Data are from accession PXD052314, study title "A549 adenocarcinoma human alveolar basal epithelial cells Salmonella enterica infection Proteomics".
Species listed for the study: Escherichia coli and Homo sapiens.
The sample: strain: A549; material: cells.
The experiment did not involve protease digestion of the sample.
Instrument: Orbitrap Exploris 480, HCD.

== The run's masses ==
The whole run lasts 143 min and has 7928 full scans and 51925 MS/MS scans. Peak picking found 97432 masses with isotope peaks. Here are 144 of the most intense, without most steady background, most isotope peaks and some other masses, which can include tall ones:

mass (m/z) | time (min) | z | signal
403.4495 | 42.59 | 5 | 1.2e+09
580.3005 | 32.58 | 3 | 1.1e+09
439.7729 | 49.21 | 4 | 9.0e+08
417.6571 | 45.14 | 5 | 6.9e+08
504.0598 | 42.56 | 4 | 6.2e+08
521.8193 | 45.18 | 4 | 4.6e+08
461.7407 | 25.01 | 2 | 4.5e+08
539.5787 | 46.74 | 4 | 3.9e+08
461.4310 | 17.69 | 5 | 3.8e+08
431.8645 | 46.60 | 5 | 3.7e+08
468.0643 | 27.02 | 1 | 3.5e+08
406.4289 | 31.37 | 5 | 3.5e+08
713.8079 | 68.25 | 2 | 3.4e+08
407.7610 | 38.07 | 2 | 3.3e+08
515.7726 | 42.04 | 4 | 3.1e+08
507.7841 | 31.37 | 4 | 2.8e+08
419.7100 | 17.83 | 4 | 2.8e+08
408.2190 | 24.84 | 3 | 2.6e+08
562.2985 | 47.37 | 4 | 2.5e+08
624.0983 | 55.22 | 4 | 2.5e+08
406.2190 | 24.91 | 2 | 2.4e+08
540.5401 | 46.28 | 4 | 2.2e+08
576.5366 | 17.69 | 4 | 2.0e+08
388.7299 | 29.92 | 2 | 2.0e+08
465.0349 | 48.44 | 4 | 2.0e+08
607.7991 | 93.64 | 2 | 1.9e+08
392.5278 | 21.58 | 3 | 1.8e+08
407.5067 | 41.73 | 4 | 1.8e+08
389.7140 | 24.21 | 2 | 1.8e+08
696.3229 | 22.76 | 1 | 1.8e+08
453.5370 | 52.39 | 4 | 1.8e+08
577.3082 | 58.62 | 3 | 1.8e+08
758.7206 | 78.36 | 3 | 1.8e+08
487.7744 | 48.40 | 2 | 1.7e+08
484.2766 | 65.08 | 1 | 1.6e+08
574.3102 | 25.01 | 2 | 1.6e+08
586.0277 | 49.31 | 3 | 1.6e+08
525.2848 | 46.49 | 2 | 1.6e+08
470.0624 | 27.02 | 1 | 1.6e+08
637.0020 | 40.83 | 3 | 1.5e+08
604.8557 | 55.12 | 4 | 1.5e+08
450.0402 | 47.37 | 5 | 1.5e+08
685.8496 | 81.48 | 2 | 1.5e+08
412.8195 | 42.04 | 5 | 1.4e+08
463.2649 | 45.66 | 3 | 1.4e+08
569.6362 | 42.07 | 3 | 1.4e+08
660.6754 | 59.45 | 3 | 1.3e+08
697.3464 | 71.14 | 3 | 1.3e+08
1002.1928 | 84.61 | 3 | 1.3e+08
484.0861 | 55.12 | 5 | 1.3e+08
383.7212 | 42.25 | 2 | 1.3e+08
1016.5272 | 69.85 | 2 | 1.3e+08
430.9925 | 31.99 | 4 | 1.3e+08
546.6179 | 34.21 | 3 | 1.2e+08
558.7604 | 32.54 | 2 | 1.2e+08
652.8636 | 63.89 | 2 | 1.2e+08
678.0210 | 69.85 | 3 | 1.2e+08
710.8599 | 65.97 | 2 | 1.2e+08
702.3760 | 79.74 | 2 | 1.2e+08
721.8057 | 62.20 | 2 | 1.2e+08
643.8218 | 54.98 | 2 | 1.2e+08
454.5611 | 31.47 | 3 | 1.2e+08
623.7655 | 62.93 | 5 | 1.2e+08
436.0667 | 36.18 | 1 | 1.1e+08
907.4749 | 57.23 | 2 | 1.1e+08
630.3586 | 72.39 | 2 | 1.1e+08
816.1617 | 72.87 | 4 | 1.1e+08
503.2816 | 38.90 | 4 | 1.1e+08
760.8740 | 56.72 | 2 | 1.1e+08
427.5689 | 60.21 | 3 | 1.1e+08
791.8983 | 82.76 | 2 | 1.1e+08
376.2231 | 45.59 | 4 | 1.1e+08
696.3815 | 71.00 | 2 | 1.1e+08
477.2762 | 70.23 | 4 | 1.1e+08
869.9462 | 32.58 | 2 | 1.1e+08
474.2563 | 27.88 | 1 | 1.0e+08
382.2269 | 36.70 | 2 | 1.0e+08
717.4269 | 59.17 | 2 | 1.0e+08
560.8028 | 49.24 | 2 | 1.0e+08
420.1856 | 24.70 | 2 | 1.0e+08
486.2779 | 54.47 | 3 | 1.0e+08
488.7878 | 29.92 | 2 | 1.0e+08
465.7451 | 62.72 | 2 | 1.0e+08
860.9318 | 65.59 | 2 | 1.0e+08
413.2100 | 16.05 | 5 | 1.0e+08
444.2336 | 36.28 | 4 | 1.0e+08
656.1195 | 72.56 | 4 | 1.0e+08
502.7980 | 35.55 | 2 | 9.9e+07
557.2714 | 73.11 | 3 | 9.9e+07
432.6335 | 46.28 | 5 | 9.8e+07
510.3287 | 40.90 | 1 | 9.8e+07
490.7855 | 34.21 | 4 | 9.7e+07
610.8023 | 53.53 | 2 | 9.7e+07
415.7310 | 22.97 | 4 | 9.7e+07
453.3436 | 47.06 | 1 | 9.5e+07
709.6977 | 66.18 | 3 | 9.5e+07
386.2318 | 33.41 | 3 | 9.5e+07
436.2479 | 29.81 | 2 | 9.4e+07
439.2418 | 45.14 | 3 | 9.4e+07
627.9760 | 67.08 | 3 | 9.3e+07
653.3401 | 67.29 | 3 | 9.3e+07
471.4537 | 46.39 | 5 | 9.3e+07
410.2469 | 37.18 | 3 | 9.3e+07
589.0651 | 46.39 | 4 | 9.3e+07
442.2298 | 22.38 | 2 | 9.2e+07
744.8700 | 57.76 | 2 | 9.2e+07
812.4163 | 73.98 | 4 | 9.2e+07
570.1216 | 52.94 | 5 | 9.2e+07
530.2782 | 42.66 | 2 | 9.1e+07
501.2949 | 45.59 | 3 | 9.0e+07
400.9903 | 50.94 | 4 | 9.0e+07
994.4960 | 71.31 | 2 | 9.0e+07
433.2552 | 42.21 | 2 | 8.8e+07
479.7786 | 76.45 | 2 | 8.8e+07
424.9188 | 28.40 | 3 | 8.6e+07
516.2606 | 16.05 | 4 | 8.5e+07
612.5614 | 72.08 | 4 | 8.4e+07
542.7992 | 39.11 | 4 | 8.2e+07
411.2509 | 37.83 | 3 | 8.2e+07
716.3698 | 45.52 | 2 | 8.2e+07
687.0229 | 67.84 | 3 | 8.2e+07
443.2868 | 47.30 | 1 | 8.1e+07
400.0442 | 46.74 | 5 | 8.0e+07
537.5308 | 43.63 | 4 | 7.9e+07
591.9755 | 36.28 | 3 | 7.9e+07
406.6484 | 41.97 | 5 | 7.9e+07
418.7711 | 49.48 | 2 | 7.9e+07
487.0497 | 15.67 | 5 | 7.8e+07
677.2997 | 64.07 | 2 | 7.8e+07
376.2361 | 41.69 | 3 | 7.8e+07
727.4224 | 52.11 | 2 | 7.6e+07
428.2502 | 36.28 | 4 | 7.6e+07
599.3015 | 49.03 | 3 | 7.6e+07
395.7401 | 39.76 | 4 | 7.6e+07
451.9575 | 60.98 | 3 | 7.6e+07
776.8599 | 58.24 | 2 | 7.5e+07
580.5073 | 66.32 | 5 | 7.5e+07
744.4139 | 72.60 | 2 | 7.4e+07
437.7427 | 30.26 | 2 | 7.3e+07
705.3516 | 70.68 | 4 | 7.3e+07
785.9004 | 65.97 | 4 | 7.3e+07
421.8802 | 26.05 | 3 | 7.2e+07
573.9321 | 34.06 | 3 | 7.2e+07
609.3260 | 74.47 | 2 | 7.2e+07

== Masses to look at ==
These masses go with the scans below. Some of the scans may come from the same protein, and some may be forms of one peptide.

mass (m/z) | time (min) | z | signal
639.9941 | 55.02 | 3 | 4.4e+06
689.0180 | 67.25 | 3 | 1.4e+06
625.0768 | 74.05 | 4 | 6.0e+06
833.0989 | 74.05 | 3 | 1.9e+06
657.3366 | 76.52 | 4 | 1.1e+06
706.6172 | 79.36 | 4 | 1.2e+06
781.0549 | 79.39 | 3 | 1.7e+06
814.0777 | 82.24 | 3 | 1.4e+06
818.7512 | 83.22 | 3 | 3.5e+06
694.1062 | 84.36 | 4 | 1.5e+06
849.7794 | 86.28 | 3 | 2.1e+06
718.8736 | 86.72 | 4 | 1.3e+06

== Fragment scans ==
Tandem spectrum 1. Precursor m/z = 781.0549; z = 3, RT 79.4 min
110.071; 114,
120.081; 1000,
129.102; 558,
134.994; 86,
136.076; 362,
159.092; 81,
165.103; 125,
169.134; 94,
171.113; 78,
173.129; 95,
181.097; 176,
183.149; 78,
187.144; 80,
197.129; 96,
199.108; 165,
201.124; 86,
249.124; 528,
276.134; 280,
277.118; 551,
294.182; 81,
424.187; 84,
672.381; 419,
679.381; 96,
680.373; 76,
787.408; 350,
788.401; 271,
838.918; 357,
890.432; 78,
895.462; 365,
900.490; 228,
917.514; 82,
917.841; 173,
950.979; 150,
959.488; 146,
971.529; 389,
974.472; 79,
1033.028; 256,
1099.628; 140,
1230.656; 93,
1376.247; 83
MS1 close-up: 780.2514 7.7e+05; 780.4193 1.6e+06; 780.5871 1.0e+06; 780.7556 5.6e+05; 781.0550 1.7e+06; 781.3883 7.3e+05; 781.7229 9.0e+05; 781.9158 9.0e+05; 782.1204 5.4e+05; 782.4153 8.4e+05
What each peak is: y6 at 672.38, y7 at 787.41, y8 at 900.49, y9 at 971.53, y10 at 1099.63, y11 at 1230.66, y14^2+ at 788.40, y15^2+ at 838.92, y16^2+ at 895.46, y17^2+ at 959.49, y18^2+ at 1033.03, b2 at 277.12, b3 at 424.19, y17-NH3^2+ at 950.98, a2 at 249.12, int(GL) at 171.11, int(FQ) at 276.13, imm. F at 120.08
Proposed peptide: FEFQLTSEEMKAIDGLNRNV, 99%

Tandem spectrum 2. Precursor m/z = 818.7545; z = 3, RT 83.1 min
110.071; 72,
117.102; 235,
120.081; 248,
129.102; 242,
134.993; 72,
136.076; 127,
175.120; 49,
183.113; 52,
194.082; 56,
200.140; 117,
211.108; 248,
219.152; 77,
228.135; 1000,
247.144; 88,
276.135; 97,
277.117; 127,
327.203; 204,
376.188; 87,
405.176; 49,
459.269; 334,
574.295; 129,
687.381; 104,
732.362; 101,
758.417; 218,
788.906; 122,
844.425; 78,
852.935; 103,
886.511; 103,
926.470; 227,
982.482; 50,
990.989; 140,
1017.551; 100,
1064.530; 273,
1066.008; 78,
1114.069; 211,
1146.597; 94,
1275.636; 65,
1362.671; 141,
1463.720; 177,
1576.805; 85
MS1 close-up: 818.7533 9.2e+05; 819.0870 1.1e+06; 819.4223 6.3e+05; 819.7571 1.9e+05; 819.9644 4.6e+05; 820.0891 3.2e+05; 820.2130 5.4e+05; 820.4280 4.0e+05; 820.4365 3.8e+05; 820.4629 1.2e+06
What each peak is: y1 at 175.12, y4 at 459.27, y5 at 574.30, y6 at 687.38, y7 at 758.42, y8 at 886.51, y9 at 1017.55, y10 at 1146.60, y11 at 1275.64, y12 at 1362.67, y13 at 1463.72, y13^2+ at 732.36, y14 at 1576.81, y14^2+ at 788.91, y15^2+ at 852.94, y16^2+ at 926.47, y17^2+ at 990.99, y18^2+ at 1064.53, y19^2+ at 1114.07, b2 at 228.14, b3 at 327.20, y15-NH3^2+ at 844.43, y17-NH3^2+ at 982.48, b2-NH3 at 211.11, a2 at 200.14, int(VF-CO) at 219.15, int(VF) at 247.14, int(FQ) at 276.14, int(FE) at 277.12, int(VFE) at 376.19, int(EFQ) at 405.18, imm. F at 120.08
Proposed peptide: VQVFEFQLTSEEMKAIDGLNR, 90%

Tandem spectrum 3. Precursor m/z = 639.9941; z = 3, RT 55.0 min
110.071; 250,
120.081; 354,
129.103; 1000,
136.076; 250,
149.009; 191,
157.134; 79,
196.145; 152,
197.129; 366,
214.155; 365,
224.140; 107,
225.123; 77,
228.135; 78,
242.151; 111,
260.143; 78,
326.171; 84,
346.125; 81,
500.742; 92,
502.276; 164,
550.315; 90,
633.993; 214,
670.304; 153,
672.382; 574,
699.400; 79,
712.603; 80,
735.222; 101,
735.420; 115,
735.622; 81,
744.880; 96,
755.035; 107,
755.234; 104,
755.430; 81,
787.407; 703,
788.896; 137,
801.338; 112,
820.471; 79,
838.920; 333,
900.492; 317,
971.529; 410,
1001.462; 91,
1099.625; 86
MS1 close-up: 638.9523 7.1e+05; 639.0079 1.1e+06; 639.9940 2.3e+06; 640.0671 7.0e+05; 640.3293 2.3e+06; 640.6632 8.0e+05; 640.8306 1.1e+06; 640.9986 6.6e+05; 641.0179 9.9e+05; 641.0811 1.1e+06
Relative to scan 1, the neutral mass is about 423.18 Da lighter. The peaks in common include that scan's y6, y7, y8, y9, y10 and y15^2+.
What each peak is: y4 at 502.28, y6 at 672.38, y7 at 787.41, y8 at 900.49, y9 at 971.53, y10 at 1099.63, y10^2+ at 550.32, y13^2+ at 744.88, y15^2+ at 838.92, b2 at 242.15, b2-H2O at 224.14, b2-NH3 at 225.12, b3-NH3 at 326.17, b6-H2O at 670.30, b9-NH3 at 1001.46, b9-H2O^2+ at 500.74, a2 at 214.16, precursor-H2O^3+ at 633.99, int(LN) at 228.14, int(MK) at 260.14, int(SEE) at 346.13
Proposed peptide: QLTSEEMKAIDGLNRNV, 99%

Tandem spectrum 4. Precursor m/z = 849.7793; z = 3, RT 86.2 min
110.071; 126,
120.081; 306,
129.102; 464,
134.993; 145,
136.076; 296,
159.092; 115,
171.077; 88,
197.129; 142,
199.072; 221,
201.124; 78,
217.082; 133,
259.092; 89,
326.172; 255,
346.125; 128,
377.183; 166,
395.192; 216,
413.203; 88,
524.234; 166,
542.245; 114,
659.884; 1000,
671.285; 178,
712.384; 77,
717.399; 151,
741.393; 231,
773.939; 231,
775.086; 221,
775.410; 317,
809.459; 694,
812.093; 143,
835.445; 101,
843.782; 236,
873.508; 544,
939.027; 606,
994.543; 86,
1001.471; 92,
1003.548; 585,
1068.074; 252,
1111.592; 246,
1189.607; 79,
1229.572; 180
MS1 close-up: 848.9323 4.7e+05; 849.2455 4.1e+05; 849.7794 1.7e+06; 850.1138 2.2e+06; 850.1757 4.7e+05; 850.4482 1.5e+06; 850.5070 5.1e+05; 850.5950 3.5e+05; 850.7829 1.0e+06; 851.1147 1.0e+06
What each peak is: y11^2+ at 659.88, y12^2+ at 717.40, y13^2+ at 773.94, y14^2+ at 809.46, y15^2+ at 873.51, y16^2+ at 939.03, y17^2+ at 1003.55, y18^2+ at 1068.07, y19^2+ at 1111.59, y19^3+ at 741.39, b3 at 326.17, b4 at 413.20, b5 at 542.25, b6 at 671.29, b9 at 1001.47, b11 at 1229.57, y17-H2O^2+ at 994.54, b4-H2O at 395.19, b5-H2O at 524.23, a2 at 197.13, precursor-H2O^3+ at 843.78, int(SE-H2O) at 199.07, int(SE) at 217.08, int(EE) at 259.09, int(SEE) at 346.13, imm. Y at 136.08
Proposed peptide: (-17.03)-QLTSEEMKAIDGLNRNVRYLTL, 90%

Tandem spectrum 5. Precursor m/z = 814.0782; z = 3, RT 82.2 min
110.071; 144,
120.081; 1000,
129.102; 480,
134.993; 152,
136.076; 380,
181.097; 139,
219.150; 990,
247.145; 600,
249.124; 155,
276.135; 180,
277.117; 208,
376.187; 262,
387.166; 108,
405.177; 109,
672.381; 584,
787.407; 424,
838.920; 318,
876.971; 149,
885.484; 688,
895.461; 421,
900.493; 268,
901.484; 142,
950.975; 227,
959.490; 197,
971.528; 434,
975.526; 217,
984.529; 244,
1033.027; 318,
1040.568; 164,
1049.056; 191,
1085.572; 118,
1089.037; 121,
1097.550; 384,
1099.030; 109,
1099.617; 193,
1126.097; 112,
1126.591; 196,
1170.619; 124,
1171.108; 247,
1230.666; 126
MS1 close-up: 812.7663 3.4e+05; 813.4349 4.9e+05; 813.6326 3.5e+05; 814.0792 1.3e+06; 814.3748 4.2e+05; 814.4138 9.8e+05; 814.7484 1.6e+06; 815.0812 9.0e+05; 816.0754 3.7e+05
Compared with scan 1, this peptide measures about 99.07 Da heavier. The peaks in common include scan 1's y8, y9, y10, y11, y15^2+, y16^2+, y17^2+ and y18^2+. Shifted by that mass: scan 1's b2 to 376.19 (b3 here).
What each peak is: y6 at 672.38, y7 at 787.41, y8 at 900.49, y9 at 971.53, y10 at 1099.62, y11 at 1230.67, y15^2+ at 838.92, y16^2+ at 895.46, y17^2+ at 959.49, y18^2+ at 1033.03, y19^2+ at 1097.55, b2 at 247.15, b3 at 376.19, y17-NH3^2+ at 950.98, y19-NH3^2+ at 1089.04, a2 at 219.15, int(FE-CO) at 249.12, int(FQ) at 276.14, int(FE) at 277.12, int(EFQ-H2O) at 387.17, int(EFQ) at 405.18, imm. F at 120.08
Proposed peptide: VFEFQLTSEEMKAIDGLNRNV, 99%

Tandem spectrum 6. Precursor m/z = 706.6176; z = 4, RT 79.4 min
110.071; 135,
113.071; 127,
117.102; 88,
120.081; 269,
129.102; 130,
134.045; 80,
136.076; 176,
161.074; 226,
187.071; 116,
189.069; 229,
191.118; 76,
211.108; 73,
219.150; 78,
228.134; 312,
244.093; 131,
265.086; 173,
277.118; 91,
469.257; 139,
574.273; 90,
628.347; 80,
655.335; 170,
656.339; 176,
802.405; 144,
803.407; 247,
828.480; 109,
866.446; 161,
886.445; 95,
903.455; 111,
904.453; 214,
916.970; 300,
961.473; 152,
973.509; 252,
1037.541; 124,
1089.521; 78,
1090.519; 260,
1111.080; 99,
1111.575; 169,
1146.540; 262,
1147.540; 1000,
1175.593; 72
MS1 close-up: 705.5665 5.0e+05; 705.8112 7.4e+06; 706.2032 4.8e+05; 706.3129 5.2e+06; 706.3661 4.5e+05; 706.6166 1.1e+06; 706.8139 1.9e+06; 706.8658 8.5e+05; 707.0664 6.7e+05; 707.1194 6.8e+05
Relative to scan 2, the neutral mass is about 369.20 Da heavier. Recurring here: that scan's b2. Shifted by that mass, divided by the ion's charge: that scan's y4 to 828.48 (y7 here), y13^2+ to 916.97 (y16^2+ here), y14^2+ to 973.51 (y17^2+ here), y15^2+ to 1037.54 (y18^2+ here), y16^2+ to 1111.08 (y19^2+ here).
What each peak is: y7 at 828.48, y15^2+ at 866.45, y16^2+ at 916.97, y17^2+ at 973.51, y18^2+ at 1037.54, y19^2+ at 1111.08, y20^2+ at 1175.59, b2 at 228.13, b2-NH3 at 211.11, imm. F at 120.08, y19^2+ iso1 at 1111.58
Proposed peptide: VQVFEFQLTSEEMKAIDGLNRNVR, 90%

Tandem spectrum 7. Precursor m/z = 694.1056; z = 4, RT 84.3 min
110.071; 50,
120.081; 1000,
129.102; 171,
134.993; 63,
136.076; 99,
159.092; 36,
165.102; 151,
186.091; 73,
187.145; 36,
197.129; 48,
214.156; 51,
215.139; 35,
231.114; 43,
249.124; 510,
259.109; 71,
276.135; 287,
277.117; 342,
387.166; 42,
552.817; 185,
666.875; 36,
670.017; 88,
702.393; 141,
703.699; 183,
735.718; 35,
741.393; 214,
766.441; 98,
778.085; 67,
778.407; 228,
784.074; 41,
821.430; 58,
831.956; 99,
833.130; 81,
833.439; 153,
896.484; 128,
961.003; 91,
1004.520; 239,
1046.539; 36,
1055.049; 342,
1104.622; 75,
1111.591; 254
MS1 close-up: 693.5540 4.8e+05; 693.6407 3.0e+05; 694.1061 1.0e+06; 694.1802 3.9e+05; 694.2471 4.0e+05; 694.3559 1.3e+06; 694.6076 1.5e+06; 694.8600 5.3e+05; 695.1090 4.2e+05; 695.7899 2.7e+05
Against scan 1, this peptide measures about 432.25 Da heavier. Shared peaks include scan 1's b2. Moved by the same mass, divided by the ion's charge: that scan's y6 to 1104.62 (y9 here), y14^2+ to 1004.52 (y17^2+ here), y15^2+ to 1055.05 (y18^2+ here), y16^2+ to 1111.59 (y19^2+ here).
What each peak is: y9 at 1104.62, y9^2+ at 552.82, y11^2+ at 666.88, y12^2+ at 702.39, y13^2+ at 766.44, y14^2+ at 831.96, y15^2+ at 896.48, y16^2+ at 961.00, y17^2+ at 1004.52, y17^3+ at 670.02, y18^2+ at 1055.05, y18^3+ at 703.70, y19^2+ at 1111.59, y19^3+ at 741.39, y20^3+ at 784.07, b2 at 277.12, y18-NH3^2+ at 1046.54, b2-H2O at 259.11, a2 at 249.12, int(LT-CO) at 187.15, int(LT-H2O) at 197.13, int(LT) at 215.14, int(FQ) at 276.14, imm. F at 120.08, imm. Y at 136.08
Proposed peptide: FEFQLTSEEMKAIDGLNRNVRYL, 99%

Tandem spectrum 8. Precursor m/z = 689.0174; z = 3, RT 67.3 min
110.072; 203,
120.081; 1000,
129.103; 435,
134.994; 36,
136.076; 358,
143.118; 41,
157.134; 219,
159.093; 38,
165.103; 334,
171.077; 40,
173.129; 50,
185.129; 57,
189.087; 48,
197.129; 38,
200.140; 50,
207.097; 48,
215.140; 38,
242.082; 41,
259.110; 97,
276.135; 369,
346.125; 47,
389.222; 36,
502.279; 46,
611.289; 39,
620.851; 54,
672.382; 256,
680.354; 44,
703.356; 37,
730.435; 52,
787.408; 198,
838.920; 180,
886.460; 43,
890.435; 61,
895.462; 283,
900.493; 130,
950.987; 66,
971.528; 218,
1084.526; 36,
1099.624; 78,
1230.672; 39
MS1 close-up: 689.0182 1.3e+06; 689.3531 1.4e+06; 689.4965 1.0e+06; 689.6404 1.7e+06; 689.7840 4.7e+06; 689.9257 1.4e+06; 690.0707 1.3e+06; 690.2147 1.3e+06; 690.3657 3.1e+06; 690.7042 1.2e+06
Relative to scan 3, this peptide measures about 147.07 Da heavier. Recurring here: that scan's y4, y6, y7, y8, y9, y10 and y15^2+. Shifted by that mass: scan 3's b2 to 389.22 (b3 here).
What each peak is: y4 at 502.28, y6 at 672.38, y7 at 787.41, y8 at 900.49, y9 at 971.53, y10 at 1099.62, y11 at 1230.67, y12^2+ at 680.35, y15^2+ at 838.92, y16^2+ at 895.46, b2 at 276.14, b3 at 389.22, y16-H2O^2+ at 886.46, y17-NH3^2+ at 950.99, b2-NH3 at 259.11, int(AI-CO) at 157.13, int(TS-H2O) at 171.08, int(AI) at 185.13, int(TS) at 189.09, int(LT-H2O) at 197.13, int(KA) at 200.14, int(LT) at 215.14, int(SEE) at 346.13, imm. F at 120.08
Proposed peptide: FQLTSEEMKAIDGLNRNV, 99%

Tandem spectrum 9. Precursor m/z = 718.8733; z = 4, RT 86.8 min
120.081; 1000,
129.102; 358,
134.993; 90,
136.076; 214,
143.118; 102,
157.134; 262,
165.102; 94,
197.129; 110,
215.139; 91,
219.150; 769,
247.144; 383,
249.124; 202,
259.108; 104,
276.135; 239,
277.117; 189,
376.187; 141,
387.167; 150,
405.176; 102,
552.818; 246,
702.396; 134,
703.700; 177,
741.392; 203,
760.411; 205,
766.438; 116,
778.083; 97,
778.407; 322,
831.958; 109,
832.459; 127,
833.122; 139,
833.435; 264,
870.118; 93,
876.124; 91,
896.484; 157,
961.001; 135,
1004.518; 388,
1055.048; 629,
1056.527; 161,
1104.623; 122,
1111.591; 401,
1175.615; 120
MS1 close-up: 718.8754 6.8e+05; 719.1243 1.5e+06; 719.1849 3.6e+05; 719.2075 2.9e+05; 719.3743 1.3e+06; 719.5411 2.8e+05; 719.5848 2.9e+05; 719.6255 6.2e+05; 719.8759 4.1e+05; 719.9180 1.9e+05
Against scan 7, the neutral mass is about 99.07 Da heavier. The peaks in common include scan 7's y14^2+, y15^2+, y16^2+, y17^2+, y18^2+, y18^3+, y19^2+ and y19^3+. Shifted by that mass: that scan's b2 to 376.19 (b3 here).
What each peak is: y9 at 1104.62, y9^2+ at 552.82, y12^2+ at 702.40, y13^2+ at 766.44, y14^2+ at 831.96, y15^2+ at 896.48, y16^2+ at 961.00, y17^2+ at 1004.52, y18^2+ at 1055.05, y18^3+ at 703.70, y19^2+ at 1111.59, y19^3+ at 741.39, y20^2+ at 1175.62, y22^3+ at 876.12, b2 at 247.14, b3 at 376.19, a2 at 219.15, int(LT-H2O) at 197.13, int(LT) at 215.14, int(FE-CO) at 249.12, int(FE-H2O) at 259.11, int(FQ) at 276.14, int(FE) at 277.12, int(EFQ-H2O) at 387.17, int(EFQ) at 405.18, imm. F at 120.08, imm. Y at 136.08, y14^2+ iso1 at 832.46
Proposed peptide: VFEFQLTSEEMKAIDGLNRNVRYL, 99%

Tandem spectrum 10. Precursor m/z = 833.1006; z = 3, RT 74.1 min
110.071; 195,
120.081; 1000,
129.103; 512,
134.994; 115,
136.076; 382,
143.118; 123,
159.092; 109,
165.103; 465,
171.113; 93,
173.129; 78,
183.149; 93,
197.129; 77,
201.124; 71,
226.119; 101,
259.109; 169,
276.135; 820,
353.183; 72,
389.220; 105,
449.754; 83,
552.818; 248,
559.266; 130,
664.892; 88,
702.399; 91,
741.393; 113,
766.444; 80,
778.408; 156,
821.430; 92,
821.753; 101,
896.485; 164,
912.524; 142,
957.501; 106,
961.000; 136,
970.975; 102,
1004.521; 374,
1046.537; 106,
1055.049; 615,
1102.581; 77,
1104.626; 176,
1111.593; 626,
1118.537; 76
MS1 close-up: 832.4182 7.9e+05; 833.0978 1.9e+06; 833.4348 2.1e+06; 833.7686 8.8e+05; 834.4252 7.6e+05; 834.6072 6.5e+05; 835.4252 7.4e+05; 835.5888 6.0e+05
Compared with scan 7, this peptide measures about 276.11 Da lighter. Recurring here: scan 7's y12^2+, y13^2+, y15^2+, y16^2+, y17^2+, y18^2+, y19^2+ and y19^3+.
What each peak is: y9 at 1104.63, y9^2+ at 552.82, y12^2+ at 702.40, y13^2+ at 766.44, y15^2+ at 896.49, y16^2+ at 961.00, y17^2+ at 1004.52, y18^2+ at 1055.05, y19^2+ at 1111.59, y19^3+ at 741.39, b2 at 276.14, b3 at 389.22, y18-NH3^2+ at 1046.54, y19-H2O^2+ at 1102.58, b2-NH3 at 259.11, int(GL-CO) at 143.12, int(GL) at 171.11, imm. F at 120.08, imm. Y at 136.08
Proposed peptide: FQLTSEEMKAIDGLNRNVRYL, 90%

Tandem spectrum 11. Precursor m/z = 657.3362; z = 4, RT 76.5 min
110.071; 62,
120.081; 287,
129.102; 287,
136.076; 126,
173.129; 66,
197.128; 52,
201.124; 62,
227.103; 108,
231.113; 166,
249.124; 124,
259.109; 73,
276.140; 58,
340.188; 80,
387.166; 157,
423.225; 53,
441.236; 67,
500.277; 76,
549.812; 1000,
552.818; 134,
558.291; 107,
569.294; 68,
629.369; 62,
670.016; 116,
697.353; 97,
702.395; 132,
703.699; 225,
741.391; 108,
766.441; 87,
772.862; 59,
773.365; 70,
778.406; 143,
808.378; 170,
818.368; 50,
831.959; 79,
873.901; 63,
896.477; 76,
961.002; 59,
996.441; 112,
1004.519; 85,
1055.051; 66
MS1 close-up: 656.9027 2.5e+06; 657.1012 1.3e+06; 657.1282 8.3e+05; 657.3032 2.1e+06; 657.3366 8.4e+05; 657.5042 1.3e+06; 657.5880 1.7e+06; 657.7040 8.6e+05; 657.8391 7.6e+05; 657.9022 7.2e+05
Relative to scan 10, this peptide measures about 129.04 Da heavier. Recurring here: that scan's y9^2+, y12^2+, y13^2+, y15^2+, y16^2+, y17^2+, y18^2+ and y19^3+.
What each peak is: y9^2+ at 552.82, y12^2+ at 702.40, y13^2+ at 766.44, y14^2+ at 831.96, y15^2+ at 896.48, y16^2+ at 961.00, y17^2+ at 1004.52, y17^3+ at 670.02, y18^2+ at 1055.05, y18^3+ at 703.70, y19^3+ at 741.39, b2-H2O at 259.11, b3-H2O at 387.17, a2 at 249.12, imm. F at 120.08, imm. Y at 136.08
Proposed peptide: EFQLTSEEMKAIDGLNRNVRYL, 90%

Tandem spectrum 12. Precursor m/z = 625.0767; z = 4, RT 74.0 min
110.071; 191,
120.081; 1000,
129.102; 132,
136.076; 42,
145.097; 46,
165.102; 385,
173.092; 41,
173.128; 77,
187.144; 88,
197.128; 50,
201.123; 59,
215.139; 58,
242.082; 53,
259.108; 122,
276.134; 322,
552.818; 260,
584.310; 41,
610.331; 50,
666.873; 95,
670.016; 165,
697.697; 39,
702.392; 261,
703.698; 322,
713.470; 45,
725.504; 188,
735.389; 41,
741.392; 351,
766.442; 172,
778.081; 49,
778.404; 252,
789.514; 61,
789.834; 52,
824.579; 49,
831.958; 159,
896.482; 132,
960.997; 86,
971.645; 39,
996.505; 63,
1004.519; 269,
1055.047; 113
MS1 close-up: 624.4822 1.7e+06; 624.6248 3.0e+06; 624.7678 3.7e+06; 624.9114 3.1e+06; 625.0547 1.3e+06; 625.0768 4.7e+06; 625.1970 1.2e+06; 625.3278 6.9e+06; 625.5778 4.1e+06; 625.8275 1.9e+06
Same neutral mass as scan 10, in a different charge state and at about the same time. Recurring here: scan 10's y9^2+, y12^2+, y13^2+, y15^2+, y16^2+, y17^2+, y18^2+ and y19^3+.
What each peak is: y9^2+ at 552.82, y10^2+ at 610.33, y11^2+ at 666.87, y12^2+ at 702.39, y13^2+ at 766.44, y14^2+ at 831.96, y15^2+ at 896.48, y16^2+ at 961.00, y17^2+ at 1004.52, y17^3+ at 670.02, y18^2+ at 1055.05, y18^3+ at 703.70, y19^3+ at 741.39, b2 at 276.13, b2-NH3 at 259.11, int(LT-CO) at 187.14, int(LT-H2O) at 197.13, int(LT) at 215.14, imm. F at 120.08, imm. Y at 136.08
Proposed peptide: FQLTSEEMKAIDGLNRNVRYL, 99%

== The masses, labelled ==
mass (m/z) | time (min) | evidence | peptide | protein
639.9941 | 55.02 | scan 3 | QLTSEEMKAIDGLNRNV | AKR1C1 (or a close relative)
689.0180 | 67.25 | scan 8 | FQLTSEEMKAIDGLNRNV | AKR1C1 (or a close relative)
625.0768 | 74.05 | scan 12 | FQLTSEEMKAIDGLNRNVRYL | AKR1C1 (or a close relative)
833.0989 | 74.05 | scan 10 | FQLTSEEMKAIDGLNRNVRYL | AKR1C1 (or a close relative)
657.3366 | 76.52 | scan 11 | EFQLTSEEMKAIDGLNRNVRYL | AKR1C1 (or a close relative)
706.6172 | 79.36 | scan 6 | VQVFEFQLTSEEMKAIDGLNRNVR | AKR1C1 (or a close relative)
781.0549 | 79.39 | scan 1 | FEFQLTSEEMKAIDGLNRNV | AKR1C1 (or a close relative)
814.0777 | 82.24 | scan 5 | VFEFQLTSEEMKAIDGLNRNV | AKR1C1 (or a close relative)
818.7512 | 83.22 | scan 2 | VQVFEFQLTSEEMKAIDGLNR | AKR1C1 (or a close relative)
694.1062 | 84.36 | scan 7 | FEFQLTSEEMKAIDGLNRNVRYL | AKR1C1 (or a close relative)
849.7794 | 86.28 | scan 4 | (-17.03)-QLTSEEMKAIDGLNRNVRYLTL | AKR1C1 (or a close relative)
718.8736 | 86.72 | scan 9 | VFEFQLTSEEMKAIDGLNRNVRYL | AKR1C1 (or a close relative)

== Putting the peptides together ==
- Scans 1, 2, 3, 4, 5, 6, 7, 8, 9, 10, 11 and 12: 11 peptides of Aldo-keto reductase family 1 member C1 (AKR1C1, Q04828). These scans cover residues 281-308 of its 323 residues. Each could also come from a close relative.